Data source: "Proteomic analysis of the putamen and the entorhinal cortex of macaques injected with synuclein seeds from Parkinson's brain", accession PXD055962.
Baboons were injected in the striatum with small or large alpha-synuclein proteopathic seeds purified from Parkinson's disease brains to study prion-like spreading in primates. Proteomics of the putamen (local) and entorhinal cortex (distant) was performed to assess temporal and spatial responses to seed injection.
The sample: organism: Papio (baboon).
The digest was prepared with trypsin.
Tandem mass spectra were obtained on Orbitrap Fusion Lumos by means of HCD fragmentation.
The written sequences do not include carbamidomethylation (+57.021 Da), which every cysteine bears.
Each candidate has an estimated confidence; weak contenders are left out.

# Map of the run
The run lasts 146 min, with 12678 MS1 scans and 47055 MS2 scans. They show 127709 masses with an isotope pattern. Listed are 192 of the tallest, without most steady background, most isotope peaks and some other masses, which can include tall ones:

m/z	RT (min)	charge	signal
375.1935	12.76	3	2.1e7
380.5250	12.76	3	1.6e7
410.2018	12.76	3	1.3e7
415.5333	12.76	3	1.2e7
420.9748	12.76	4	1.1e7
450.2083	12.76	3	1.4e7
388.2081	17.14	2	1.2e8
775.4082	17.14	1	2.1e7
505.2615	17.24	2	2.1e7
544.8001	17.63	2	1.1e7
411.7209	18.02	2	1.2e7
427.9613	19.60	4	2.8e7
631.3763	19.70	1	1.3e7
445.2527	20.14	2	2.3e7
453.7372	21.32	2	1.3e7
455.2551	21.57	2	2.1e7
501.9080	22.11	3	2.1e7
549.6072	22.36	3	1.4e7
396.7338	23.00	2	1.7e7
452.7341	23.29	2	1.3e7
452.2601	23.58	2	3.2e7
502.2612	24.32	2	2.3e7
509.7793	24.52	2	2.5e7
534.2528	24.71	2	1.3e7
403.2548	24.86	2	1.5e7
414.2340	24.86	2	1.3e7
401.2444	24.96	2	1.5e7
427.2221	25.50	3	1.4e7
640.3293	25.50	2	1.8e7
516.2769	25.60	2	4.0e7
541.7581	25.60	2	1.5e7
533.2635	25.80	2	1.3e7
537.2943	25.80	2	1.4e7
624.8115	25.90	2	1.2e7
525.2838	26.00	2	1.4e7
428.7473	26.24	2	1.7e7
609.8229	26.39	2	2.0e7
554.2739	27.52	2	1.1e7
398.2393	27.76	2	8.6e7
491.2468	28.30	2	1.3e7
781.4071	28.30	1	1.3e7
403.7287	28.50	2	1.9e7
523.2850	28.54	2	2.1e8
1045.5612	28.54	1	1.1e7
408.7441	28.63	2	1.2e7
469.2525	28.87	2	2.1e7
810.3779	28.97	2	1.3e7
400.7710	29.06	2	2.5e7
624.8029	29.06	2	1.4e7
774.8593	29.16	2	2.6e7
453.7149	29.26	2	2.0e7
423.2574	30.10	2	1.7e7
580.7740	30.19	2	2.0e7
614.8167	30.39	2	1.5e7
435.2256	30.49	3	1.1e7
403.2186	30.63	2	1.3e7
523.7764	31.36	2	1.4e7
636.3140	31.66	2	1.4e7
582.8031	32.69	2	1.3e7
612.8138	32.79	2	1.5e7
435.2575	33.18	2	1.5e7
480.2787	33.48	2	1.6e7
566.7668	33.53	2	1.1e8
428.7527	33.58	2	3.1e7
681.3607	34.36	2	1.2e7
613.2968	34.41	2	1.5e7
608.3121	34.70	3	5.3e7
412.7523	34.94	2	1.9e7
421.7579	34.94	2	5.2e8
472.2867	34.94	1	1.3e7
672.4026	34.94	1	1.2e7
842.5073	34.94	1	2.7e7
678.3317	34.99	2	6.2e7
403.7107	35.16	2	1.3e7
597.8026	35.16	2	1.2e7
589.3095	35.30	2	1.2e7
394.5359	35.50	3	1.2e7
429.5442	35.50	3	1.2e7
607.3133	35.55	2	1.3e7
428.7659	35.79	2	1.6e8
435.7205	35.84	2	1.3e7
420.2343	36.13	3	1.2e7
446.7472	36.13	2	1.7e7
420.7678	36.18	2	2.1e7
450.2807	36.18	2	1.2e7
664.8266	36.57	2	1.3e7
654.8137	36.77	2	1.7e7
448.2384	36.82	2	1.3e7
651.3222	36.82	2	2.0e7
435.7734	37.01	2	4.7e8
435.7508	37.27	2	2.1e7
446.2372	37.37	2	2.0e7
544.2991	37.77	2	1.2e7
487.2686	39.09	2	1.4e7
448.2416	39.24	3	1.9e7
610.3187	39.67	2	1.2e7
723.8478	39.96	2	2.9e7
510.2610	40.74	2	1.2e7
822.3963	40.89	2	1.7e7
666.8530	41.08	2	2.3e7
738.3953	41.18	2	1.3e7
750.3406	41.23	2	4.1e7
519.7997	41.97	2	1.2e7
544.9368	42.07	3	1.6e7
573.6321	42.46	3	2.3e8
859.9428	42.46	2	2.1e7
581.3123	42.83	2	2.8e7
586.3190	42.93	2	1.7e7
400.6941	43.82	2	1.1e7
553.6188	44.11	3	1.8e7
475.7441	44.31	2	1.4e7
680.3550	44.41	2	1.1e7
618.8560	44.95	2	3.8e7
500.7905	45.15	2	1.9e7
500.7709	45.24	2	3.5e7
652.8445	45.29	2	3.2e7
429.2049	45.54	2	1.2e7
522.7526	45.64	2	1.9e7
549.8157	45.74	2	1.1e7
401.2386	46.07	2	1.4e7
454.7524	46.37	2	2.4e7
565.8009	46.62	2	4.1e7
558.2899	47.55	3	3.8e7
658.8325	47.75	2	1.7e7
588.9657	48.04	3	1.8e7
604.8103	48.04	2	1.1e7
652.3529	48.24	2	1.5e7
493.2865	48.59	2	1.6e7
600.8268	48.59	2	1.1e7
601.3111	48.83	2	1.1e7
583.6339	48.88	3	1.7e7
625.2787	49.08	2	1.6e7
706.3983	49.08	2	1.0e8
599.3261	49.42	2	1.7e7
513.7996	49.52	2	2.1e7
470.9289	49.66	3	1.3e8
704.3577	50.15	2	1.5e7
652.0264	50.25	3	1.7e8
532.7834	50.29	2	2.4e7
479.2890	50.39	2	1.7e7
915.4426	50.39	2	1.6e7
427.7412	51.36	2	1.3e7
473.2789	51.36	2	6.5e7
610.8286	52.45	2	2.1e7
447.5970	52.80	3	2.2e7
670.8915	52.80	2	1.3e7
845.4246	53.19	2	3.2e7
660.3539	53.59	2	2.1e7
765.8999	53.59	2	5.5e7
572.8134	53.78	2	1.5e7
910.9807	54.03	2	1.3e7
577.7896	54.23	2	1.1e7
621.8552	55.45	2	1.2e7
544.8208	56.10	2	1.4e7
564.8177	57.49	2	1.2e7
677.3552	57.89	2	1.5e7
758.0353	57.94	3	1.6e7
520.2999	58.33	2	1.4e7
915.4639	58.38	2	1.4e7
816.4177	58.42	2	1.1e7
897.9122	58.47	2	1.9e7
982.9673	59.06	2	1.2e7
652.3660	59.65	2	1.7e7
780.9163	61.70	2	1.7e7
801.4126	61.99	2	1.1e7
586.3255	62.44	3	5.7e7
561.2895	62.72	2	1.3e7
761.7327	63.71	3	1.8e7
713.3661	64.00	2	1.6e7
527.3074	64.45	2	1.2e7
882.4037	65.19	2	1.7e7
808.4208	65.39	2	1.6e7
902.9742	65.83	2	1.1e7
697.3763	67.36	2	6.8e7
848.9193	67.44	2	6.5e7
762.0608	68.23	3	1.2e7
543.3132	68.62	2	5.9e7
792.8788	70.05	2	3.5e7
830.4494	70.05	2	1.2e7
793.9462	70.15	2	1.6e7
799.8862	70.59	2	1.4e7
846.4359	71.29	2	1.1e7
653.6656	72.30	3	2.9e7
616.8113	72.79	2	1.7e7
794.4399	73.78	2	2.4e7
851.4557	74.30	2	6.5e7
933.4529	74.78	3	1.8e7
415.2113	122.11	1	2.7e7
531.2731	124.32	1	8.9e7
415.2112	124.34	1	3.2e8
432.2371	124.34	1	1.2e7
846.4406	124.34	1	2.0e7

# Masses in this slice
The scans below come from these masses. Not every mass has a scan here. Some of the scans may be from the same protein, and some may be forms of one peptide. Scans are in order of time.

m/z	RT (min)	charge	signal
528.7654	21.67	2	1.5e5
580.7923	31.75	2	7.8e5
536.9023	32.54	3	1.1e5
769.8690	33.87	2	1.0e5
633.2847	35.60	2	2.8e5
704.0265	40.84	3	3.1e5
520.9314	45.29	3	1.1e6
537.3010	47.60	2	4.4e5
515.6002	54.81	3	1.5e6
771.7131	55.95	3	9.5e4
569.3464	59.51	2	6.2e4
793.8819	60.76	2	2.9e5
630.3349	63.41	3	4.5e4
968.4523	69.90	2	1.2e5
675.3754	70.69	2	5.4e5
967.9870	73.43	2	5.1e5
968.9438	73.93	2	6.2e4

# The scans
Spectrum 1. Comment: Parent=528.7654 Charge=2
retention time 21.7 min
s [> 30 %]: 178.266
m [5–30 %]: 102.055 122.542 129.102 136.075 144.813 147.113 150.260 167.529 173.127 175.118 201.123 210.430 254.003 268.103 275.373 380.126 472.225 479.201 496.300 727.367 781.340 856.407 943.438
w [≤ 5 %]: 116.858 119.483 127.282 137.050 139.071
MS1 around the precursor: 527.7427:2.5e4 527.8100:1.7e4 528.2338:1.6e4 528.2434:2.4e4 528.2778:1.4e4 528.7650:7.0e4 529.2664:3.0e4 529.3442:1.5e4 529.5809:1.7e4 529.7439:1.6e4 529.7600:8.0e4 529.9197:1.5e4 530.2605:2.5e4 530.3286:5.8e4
Ions assigned: imm. E = 102.06; a2 = 173.13; y1 = 175.12; b2 = 201.12; y8²⁺ = 472.23; y4 = 496.30; y6 = 727.37; y7 = 856.41; y8 = 943.44
Sequence: LSEACAHLR, probability 0.99

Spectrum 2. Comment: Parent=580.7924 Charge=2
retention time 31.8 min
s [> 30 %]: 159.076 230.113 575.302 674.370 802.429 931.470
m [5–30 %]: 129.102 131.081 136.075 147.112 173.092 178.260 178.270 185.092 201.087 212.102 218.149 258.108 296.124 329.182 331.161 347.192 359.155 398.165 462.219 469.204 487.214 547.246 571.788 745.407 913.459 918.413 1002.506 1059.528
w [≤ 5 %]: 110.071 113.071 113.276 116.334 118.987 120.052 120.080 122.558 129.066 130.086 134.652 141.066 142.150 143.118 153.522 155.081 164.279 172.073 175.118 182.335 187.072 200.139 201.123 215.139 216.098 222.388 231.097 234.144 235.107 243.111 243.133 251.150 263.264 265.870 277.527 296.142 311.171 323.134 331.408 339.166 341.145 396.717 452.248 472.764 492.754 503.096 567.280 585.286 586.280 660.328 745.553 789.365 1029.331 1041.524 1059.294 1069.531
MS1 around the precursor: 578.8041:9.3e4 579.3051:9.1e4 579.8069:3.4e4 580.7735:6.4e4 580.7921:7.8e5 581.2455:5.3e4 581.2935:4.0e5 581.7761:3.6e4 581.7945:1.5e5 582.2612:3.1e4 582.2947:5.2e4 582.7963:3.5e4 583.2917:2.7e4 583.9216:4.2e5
Ions assigned: int(GA) = 129.07; y1-H2O = 129.10; y1-NH3 = 130.09; a2 = 131.08; b2-H2O = 141.07; y1 = 147.11; b2 = 159.08; int(AE-CO) = 173.09; int(EG) = 187.07; y2-H2O = 200.14; int(AE) = 201.09; y2-NH3 = 201.12; b3-H2O = 212.10; y2 = 218.15; b3 = 230.11; int(GAE) = 258.11; y3-H2O = 329.18; a4 = 331.16; b4-H2O = 341.15; y3 = 347.19; b4 = 359.16; b5-H2O = 398.17; y4 = 462.22; b6-H2O = 469.20; b6 = 487.21; y10-H2O²⁺ = 492.75; precursor-H2O²⁺ = 571.79; y5 = 575.30; b7 = 586.28; y6 = 674.37; y7 = 745.41; y8 = 802.43; y9-H2O = 913.46; y9 = 931.47; y10 = 1002.51; y11-H2O = 1041.52; y11 = 1059.53
Sequence: TGAEGAVLDEAK, probability 0.99

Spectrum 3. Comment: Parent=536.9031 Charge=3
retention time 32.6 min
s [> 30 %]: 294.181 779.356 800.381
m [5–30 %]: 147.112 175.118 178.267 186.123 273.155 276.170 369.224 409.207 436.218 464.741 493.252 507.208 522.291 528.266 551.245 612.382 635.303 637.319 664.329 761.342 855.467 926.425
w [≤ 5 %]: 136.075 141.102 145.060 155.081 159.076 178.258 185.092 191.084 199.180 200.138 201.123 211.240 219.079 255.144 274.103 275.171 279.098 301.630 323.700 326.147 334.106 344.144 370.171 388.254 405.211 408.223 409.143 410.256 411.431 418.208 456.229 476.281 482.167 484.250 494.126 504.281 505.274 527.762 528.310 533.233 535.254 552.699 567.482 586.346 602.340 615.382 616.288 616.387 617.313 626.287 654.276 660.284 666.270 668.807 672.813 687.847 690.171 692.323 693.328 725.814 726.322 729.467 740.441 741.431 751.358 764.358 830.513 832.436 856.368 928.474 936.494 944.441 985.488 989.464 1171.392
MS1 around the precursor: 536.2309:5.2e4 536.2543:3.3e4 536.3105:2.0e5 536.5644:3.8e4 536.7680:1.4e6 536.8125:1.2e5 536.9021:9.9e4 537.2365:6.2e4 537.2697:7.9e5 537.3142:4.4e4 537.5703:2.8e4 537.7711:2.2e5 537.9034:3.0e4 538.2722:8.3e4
Ions assigned: no ion series assigned
Sequence: unidentified

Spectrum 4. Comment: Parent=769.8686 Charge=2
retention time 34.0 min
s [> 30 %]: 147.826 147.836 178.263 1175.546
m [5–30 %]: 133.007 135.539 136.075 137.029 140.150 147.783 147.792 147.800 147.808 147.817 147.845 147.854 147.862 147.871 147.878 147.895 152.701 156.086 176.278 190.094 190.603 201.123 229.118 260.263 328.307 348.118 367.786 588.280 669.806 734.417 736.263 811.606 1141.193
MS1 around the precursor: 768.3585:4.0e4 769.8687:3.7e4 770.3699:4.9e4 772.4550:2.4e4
Ions assigned: imm. Y = 136.08; b2 = 201.12; y11²⁺ = 588.28; y12²⁺ = 669.81; y11 = 1175.55
Sequence: SLYPSNSQVSEEAK, probability 0.60; or another sequence or form, probability 0.40

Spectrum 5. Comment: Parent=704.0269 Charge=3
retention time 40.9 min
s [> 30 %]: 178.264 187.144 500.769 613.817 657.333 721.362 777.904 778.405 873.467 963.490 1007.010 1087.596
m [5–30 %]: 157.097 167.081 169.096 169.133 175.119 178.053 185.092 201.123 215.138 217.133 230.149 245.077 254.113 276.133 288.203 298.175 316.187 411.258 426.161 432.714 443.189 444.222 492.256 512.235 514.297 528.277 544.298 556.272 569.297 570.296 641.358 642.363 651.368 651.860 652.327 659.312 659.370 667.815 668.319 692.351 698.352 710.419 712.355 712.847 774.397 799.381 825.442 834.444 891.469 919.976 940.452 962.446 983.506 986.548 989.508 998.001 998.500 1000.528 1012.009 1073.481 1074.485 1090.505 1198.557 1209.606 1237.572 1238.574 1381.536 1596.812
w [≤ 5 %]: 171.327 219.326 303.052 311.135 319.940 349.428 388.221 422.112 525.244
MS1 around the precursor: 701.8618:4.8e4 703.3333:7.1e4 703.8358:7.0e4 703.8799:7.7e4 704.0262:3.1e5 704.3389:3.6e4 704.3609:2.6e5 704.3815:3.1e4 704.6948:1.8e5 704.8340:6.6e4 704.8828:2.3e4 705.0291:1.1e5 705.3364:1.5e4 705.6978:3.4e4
Ions assigned: a2 = 157.10; b2-H2O = 167.08; int(PA) = 169.10; y1 = 175.12; b2 = 185.09; b3-H2O = 254.11; b4-H2O = 311.14; b5-NH3 = 426.16; b5 = 443.19; y9-NH3²⁺ = 492.26; y9²⁺ = 500.77; a6 = 528.28; b6 = 556.27; y11²⁺ = 613.82; b7-NH3 = 652.33; y12²⁺ = 657.33; precursor-NH3³⁺ = 698.35; y13-H2O²⁺ = 712.36; y13-NH3²⁺ = 712.85; y13²⁺ = 721.36; y14²⁺ = 777.90; y14²⁺ 13C = 778.41; y15-H2O²⁺ = 825.44; y15²⁺ = 834.44; y16²⁺ = 891.47; y17²⁺ = 919.98; y18²⁺ = 963.49; y9-NH3 = 983.51; y19-H2O²⁺ = 998.00; y19-NH3²⁺ = 998.50; y9 = 1000.53; y19²⁺ = 1007.01; y11-NH3 = 1209.61
Sequence: PSSGNLLQSPEPSYGPARPR, probability 0.99

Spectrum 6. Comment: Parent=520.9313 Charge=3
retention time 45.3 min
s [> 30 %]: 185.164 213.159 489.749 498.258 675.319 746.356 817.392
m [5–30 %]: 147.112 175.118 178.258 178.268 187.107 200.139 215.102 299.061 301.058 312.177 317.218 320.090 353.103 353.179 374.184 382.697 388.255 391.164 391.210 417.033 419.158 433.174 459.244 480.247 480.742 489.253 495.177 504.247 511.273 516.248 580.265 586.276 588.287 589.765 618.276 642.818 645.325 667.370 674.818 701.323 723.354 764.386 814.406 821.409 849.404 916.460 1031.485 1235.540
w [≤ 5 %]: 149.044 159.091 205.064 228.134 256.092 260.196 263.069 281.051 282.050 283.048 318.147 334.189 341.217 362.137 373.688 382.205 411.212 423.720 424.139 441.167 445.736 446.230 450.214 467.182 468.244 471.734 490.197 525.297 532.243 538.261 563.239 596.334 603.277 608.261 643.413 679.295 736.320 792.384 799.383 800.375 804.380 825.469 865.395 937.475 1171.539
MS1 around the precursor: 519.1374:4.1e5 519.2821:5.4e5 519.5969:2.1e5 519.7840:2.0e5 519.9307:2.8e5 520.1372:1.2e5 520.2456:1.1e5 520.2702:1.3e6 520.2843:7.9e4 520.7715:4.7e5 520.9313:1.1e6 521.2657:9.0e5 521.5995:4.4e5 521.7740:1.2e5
Ions assigned: y1 = 175.12; a2 = 185.16; b2 = 213.16; y2 = 312.18; int(IGM[Oxidation]) = 318.15; int(GM[Oxidation]D) = 320.09; int(M[Oxidation]DV) = 362.14; int(GM[Oxidation]DV) = 419.16; int(IGM[Oxidation]D) = 433.17; y12³⁺ = 450.21; y3 = 459.24; y9²⁺ = 516.25; y11-CH4SO²⁺ = 586.28; y4 = 588.29; y10²⁺ = 589.77; y11²⁺ = 618.28; y12-CH4SO²⁺ = 642.82; b6 = 645.33; y12²⁺ = 674.82; y5 = 675.32; y6 = 746.36; y7-H2O = 799.38; y7 = 817.39; y8 = 916.46; y9 = 1031.49; y11-CH4SO = 1171.54; y11 = 1235.54
Sequence: IVIGM[Oxidation]DVAASEFHR, probability 0.99

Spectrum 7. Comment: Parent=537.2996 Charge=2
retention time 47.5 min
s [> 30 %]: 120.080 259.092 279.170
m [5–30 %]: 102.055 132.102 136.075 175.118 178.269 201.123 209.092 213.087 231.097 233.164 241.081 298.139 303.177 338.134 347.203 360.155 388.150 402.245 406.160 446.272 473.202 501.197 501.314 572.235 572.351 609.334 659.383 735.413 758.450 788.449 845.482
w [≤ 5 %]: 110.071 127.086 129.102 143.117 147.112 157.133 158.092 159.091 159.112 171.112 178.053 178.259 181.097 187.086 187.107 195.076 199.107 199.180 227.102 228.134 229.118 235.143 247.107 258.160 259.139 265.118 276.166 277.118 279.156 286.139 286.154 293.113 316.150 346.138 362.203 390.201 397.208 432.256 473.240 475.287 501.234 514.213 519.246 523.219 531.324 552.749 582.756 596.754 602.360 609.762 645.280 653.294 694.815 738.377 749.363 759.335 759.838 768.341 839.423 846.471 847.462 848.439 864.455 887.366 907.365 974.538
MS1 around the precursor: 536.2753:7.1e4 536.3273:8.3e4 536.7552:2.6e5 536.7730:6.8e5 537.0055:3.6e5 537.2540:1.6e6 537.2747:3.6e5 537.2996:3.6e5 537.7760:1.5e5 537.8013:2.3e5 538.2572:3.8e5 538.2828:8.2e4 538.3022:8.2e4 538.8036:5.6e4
Ions assigned: y1-NH3 = 158.09; y1 = 175.12; a2 = 201.12; b2 = 229.12; b3-H2O = 298.14; b3 = 316.15; b4-H2O = 397.21; y4 = 432.26; y5 = 531.32; y6 = 602.36; y7 = 659.38; y8 = 758.45; y9 = 845.48
Sequence: DLSVGAVSAVR, probability 0.90
Likely interfering peptide: VADPDHDHTGFLTEYVATR, 4+, precursor 536.76. Ions: b2 = 171.11; y2 = 276.17; b3 = 286.14; y3 = 347.20; y4 = 446.27; y5 = 609.33; y6 = 738.38; y7 = 839.42; b8 = 887.37

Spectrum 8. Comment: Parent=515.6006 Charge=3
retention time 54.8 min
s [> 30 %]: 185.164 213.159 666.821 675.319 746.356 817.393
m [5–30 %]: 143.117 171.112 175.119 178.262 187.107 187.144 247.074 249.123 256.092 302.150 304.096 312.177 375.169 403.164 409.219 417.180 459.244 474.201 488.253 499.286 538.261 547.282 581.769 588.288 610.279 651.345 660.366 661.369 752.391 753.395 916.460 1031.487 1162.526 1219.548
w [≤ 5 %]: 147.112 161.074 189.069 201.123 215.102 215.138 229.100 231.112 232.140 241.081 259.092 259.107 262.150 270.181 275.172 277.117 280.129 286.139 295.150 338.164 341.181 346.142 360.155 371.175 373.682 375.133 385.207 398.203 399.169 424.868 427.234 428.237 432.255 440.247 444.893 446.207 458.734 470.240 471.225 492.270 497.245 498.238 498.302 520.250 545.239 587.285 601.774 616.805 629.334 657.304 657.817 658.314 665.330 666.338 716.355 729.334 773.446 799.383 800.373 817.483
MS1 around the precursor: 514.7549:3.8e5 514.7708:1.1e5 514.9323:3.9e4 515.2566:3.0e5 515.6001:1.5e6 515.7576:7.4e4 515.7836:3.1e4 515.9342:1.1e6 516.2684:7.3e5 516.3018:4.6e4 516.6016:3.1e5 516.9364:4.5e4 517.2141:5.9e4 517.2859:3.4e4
Relative to scan 6, the neutral mass is about 15.99 Da lighter. Shared peaks include that scan's y2, y3, y4, y5, y6, y7, y8 and y9. Moved by the same mass, divided by the ion's charge: scan 6's b6 to 629.33, y10²⁺ to 581.77, y11 to 1219.55, y11²⁺ to 610.28, y12²⁺ to 666.82.
Ions assigned: int(IG-CO) = 143.12; int(GM-CO) = 161.07; int(IG) = 171.11; y1 = 175.12; a2 = 185.16; int(DV-CO) = 187.11; int(GM) = 189.07; b2 = 213.16; int(DV) = 215.10; int(MD) = 247.07; int(VIG) = 270.18; int(DVA) = 286.14; y2-NH3 = 295.15; int(IGM) = 302.15; int(GMD) = 304.10; y2 = 312.18; y5²⁺ = 338.16; int(MDV) = 346.14; y6²⁺ = 373.68; int(GMDV) = 403.16; int(IGMD) = 417.18; y8²⁺ = 458.73; y3 = 459.24; y10²⁺ = 581.77; y4 = 588.29; y11²⁺ = 610.28; b6 = 629.33; y5-H2O = 657.30; y12-H2O²⁺ = 657.82; y12-H2O²⁺ 13C = 658.31; y12²⁺ = 666.82; y5 = 675.32; y13²⁺ = 716.36; y6-NH3 = 729.33; y6 = 746.36; y7-H2O = 799.38; y7-NH3 = 800.37; y7 = 817.39; y8 = 916.46; y9 = 1031.49; y10 = 1162.53; y11 = 1219.55
Sequence: IVIGMDVAASEFHR, probability 0.99
Likely interfering peptide: EFTLEFSR, 2+, precursor 514.76. Ions: y2 = 262.15; b2 = 277.12; y3 = 409.22; y4 = 538.26; y5 = 651.35; y6 = 752.39

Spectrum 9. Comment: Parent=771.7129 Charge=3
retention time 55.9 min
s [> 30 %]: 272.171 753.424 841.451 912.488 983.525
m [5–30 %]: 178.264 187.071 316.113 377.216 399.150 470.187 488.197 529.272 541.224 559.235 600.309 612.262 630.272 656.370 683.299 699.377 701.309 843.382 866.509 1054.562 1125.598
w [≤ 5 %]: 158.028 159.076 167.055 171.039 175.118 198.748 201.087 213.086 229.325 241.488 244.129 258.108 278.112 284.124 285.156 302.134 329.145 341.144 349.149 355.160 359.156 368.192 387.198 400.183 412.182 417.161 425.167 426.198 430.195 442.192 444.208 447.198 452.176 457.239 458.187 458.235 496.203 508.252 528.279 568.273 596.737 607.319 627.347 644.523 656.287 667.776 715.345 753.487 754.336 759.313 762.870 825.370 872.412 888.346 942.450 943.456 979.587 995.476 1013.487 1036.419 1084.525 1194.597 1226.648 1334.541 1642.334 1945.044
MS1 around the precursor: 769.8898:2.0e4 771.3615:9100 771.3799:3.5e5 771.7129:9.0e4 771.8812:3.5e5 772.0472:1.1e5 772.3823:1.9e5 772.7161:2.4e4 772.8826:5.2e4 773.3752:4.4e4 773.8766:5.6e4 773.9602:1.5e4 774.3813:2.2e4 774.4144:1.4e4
Ions assigned: y7²⁺ = 377.22; y6 = 656.37; y7 = 753.42; b7 = 759.31; y8 = 866.51; b8 = 888.35; y9 = 979.59; b12 = 1334.54
Sequence: AACQEAQEFGNQLIPPNAQVK, probability 0.90

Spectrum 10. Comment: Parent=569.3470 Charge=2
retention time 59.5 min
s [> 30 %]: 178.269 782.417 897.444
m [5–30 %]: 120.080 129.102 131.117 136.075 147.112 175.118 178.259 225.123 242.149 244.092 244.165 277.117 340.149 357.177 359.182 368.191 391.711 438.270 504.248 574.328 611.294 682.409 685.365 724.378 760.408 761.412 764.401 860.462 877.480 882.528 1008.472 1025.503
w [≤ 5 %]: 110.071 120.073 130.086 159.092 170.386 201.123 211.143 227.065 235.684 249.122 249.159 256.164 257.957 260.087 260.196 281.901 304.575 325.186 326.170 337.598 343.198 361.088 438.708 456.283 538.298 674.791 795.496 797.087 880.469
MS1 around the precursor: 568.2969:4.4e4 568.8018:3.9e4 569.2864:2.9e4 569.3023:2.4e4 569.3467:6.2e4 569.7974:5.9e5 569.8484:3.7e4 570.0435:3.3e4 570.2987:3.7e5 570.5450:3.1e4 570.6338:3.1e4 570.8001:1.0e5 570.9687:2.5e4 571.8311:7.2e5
Ions assigned: y1-H2O = 129.10; y1-NH3 = 130.09; y1 = 147.11; y2 = 244.17; b3 = 256.16; b4-H2O = 325.19; b4 = 343.20; b5-H2O = 438.27; b5 = 456.28; y6 = 682.41; y7 = 795.50; y8 = 882.53
Sequence: AAISLIPEVPK, probability 0.90
Likely interfering peptide: LQDPFSLYR, 2+, precursor 569.80. Ions: y1 = 175.12; b2 = 242.15; b3 = 357.18; y4 = 538.30; y5 = 685.37; y6 = 782.42; y7 = 897.44; y8 = 1025.50

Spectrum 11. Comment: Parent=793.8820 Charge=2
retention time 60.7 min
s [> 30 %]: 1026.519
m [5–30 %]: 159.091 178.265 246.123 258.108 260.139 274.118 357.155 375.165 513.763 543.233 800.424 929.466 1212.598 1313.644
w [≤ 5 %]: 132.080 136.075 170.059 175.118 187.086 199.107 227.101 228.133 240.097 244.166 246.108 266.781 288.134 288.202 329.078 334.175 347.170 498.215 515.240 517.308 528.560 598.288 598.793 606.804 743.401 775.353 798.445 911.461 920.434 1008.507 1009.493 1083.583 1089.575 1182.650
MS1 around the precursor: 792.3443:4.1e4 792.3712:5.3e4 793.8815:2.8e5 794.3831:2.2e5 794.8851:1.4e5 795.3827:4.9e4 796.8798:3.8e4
Ions assigned: imm. W = 159.09; y1 = 175.12; int(PE-CO) = 199.11; int(PE) = 227.10; int(EQ-H2O) = 240.10; a2 = 246.12; int(EQ) = 258.11; int(WT-CO) = 260.14; b2 = 274.12; int(WT) = 288.13; y2 = 288.20; a3 = 347.17; b3-H2O = 357.16; b3 = 375.17; y9²⁺ = 513.76; y4 = 517.31; b4-H2O = 543.23; y10-NH3²⁺ = 598.29; y10-NH3²⁺ 13C = 598.79; y10²⁺ = 606.80; y6 = 743.40; y7 = 800.42; y8-H2O = 911.46; y8 = 929.47; y9-H2O = 1008.51; y9-NH3 = 1009.49; y9 = 1026.52; y10 = 1212.60; y11 = 1313.64
Sequence: SWTWPEGPEQTLR, probability 0.99

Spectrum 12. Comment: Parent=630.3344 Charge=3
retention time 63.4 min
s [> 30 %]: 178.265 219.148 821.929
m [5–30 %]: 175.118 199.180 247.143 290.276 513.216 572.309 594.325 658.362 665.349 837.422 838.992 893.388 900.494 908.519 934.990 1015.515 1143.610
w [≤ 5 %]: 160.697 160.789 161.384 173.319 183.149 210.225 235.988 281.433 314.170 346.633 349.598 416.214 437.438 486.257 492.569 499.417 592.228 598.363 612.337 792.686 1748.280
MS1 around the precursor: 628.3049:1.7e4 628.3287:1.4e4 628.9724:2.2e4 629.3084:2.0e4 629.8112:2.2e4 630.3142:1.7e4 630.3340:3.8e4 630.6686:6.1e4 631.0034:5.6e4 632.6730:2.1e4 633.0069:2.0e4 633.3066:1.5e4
Ions assigned: y1 = 175.12; a2 = 219.15; b2 = 247.14; int(AEL) = 314.17; b8-H2O²⁺ = 486.26; y9²⁺ = 572.31; y5 = 658.36; y10²⁺ = 665.35; y13²⁺ = 821.93; y7 = 900.49; y8 = 1015.52; y9 = 1143.61
Sequence: FVAELWKDEIQNIQR, probability 0.99

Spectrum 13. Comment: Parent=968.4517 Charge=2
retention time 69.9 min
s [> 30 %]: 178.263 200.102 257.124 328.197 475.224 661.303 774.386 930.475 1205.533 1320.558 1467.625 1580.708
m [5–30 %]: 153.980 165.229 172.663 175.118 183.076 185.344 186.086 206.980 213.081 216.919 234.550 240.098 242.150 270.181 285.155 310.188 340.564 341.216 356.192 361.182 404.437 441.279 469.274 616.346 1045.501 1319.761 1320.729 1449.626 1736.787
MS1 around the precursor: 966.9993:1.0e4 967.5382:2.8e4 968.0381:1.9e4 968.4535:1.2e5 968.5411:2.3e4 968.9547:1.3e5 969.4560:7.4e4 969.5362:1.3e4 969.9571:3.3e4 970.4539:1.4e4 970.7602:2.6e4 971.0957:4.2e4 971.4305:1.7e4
Ions assigned: y1 = 175.12; b2-NH3 = 183.08; int(QG) = 186.09; b2 = 200.10; b3-NH3 = 240.10; b3 = 257.12; int(GVL) = 270.18; int(QGV) = 285.16; a4 = 328.20; b4 = 356.19; y3 = 361.18; a5 = 441.28; b5 = 469.27; y4 = 475.22; b6 = 616.35; y5 = 661.30; y6 = 774.39; y8 = 930.48; y9 = 1045.50; y10 = 1205.53; y11 = 1320.56; y12-H2O = 1449.63; y12 = 1467.63; y13 = 1580.71; y15 = 1736.79
Sequence: AQGVLFDCDGVLWNGER, probability 0.99

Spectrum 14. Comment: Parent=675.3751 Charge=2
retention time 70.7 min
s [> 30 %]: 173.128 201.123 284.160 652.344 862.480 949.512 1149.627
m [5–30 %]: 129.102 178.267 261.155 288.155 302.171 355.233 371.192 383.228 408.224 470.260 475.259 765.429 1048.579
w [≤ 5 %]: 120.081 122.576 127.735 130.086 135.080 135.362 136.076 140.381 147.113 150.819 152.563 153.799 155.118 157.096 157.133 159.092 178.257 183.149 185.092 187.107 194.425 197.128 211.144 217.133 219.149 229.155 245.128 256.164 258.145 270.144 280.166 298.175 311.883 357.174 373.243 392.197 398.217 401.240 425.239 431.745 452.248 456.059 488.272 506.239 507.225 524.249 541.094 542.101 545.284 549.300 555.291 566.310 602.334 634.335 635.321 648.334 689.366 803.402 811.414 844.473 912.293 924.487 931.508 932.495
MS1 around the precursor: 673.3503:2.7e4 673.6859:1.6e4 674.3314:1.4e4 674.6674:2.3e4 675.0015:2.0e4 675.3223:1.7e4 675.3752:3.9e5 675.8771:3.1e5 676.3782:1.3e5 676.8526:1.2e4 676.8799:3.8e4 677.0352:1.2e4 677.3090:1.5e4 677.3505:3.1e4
Ions assigned: imm. F = 120.08; y1-H2O = 129.10; y1-NH3 = 130.09; y1 = 147.11; int(SP-CO) = 157.10; a2 = 173.13; int(PI-CO) = 183.15; int(SP) = 185.09; int(VS) = 187.11; b2 = 201.12; int(PI) = 211.14; int(PF-CO) = 217.13; int(PF) = 245.13; y2 = 261.16; int(TVS-H2O) = 270.14; int(SPI-H2O) = 280.17; b3-H2O = 284.16; int(TVS) = 288.16; int(SPI) = 298.18; b3 = 302.17; a4 = 373.24; b4-H2O = 383.23; int(PFF) = 392.20; b4 = 401.24; y3 = 408.22; y7²⁺ = 431.75; b5-H2O = 470.26; y8²⁺ = 475.26; b5 = 488.27; int(PFFN) = 506.24; y4 = 555.29; y10-H2O²⁺ = 566.31; int(PIPFF) = 602.33; y5-NH3 = 635.32; y5 = 652.34; y6 = 765.43; y7 = 862.48; y8-H2O = 931.51; y8-NH3 = 932.50; y8 = 949.51; y9 = 1048.58; y10 = 1149.63
Sequence: SITVSPIPFFNK, probability 0.99

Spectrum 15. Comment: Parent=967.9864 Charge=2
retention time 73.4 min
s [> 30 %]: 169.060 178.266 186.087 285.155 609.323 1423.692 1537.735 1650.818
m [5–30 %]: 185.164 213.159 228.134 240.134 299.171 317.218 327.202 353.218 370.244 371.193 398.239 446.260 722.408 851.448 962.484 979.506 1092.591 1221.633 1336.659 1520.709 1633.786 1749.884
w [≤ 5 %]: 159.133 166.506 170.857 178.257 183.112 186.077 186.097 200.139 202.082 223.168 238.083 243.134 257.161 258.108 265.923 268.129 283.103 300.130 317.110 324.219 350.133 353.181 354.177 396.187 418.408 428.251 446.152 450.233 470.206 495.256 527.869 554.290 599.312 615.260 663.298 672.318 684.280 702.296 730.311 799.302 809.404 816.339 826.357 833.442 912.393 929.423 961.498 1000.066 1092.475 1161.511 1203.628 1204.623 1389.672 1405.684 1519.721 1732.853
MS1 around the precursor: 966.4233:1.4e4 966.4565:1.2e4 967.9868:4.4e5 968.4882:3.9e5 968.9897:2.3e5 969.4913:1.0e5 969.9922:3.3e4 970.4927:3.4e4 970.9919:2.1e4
Ions assigned: b2-NH3 = 169.06; int(VL-CO) = 185.16; b2 = 186.09; int(QV-CO) = 200.14; int(NS) = 202.08; int(VL) = 213.16; int(QV) = 228.13; int(EL) = 243.13; a3 = 257.16; int(QE) = 258.11; b3-NH3 = 268.13; b3 = 285.16; int(NSD) = 317.11; y3 = 317.22; int(VLN) = 327.20; int(YEG) = 350.13; int(ELQ-H2O) = 353.18; a4 = 370.24; int(ELQ) = 371.19; b4 = 398.24; y4-H2O = 428.25; int(NSDE) = 446.15; y4 = 446.26; b5-NH3 = 495.26; b6 = 599.31; y5 = 609.32; y6 = 722.41; b8-NH3 = 826.36; y7-H2O = 833.44; y7 = 851.45; y8-H2O = 961.50; y8-NH3 = 962.48; y8 = 979.51; y9 = 1092.59; y10-H2O = 1203.63; y10-H2O 13C = 1204.62; y10 = 1221.63; y11 = 1336.66; y12-H2O = 1405.68; y12 = 1423.69; y13-H2O = 1519.72; y13-NH3 = 1520.71; y13 = 1537.74; y14-NH3 = 1633.79; y14 = 1650.82; y15-NH3 = 1732.85; y15 = 1749.88
Sequence: GQVLNSDELQELYEGLK, probability 0.99

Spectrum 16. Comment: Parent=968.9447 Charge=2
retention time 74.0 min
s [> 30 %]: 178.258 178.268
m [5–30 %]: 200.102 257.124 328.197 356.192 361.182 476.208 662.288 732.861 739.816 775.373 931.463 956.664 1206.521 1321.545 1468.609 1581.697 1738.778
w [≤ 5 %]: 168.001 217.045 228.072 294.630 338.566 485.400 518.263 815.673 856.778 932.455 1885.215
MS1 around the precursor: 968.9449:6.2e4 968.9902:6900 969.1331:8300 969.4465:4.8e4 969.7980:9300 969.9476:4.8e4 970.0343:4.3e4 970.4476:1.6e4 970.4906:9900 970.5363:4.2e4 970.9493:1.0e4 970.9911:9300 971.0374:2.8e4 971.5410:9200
Compared with scan 13, this peptide measures about 0.99 Da heavier. The peaks in common include scan 13's b2, b3, b4 and y3. Shifted by that mass: scan 13's y4 to 476.21, y5 to 662.29, y6 to 775.37, y8 to 931.46, y10 to 1206.52.
Ions assigned: b2 = 200.10; b3 = 257.12; a4 = 328.20; b4 = 356.19; y3 = 361.18; y4 = 476.21; y5 = 662.29; y6 = 775.37; y8 = 931.46; y10 = 1206.52; y11 = 1321.55; y12 = 1468.61; y13 = 1581.70
Sequence: AQGVLFDCDGVLWN[Deamidated]GER, probability 0.99

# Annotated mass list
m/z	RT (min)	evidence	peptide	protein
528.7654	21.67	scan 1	LSEACAHLR	PDXP
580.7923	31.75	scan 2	TGAEGAVLDEAK	KIF5C
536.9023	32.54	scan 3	unlabelled	-
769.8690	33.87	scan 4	SLYPSNSQVSEEAK (uncertain)	CHGB, if the peptide is right
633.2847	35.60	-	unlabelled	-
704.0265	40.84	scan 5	PSSGNLLQSPEPSYGPARPR	SYNGAP1
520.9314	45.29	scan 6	IVIGM[Oxidation]DVAASEFHR	ENO2
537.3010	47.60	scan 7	DLSVGAVSAVR	ASRGL1
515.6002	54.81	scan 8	IVIGMDVAASEFHR	ENO2
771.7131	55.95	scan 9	AACQEAQEFGNQLIPPNAQVK	AGK
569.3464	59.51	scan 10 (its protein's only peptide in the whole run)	AAISLIPEVPK	VPS35L (rests on one peptide)
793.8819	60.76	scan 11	SWTWPEGPEQTLR	ICAM5
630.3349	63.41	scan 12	FVAELWKDEIQNIQR	MYH10
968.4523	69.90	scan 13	AQGVLFDCDGVLWNGER	PDXP
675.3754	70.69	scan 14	SITVSPIPFFNK	DNAJC6
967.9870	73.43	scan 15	GQVLNSDELQELYEGLK	RRP1B
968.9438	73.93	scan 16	AQGVLFDCDGVLWN[Deamidated]GER	PDXP

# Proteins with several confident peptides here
- Scans 1, 13 and 16: 2 peptides of Chronophin (PDXP, A0A096NJX4, Papio anubis). These scans cover residues 65-81 and 209-217 of its 346 residues.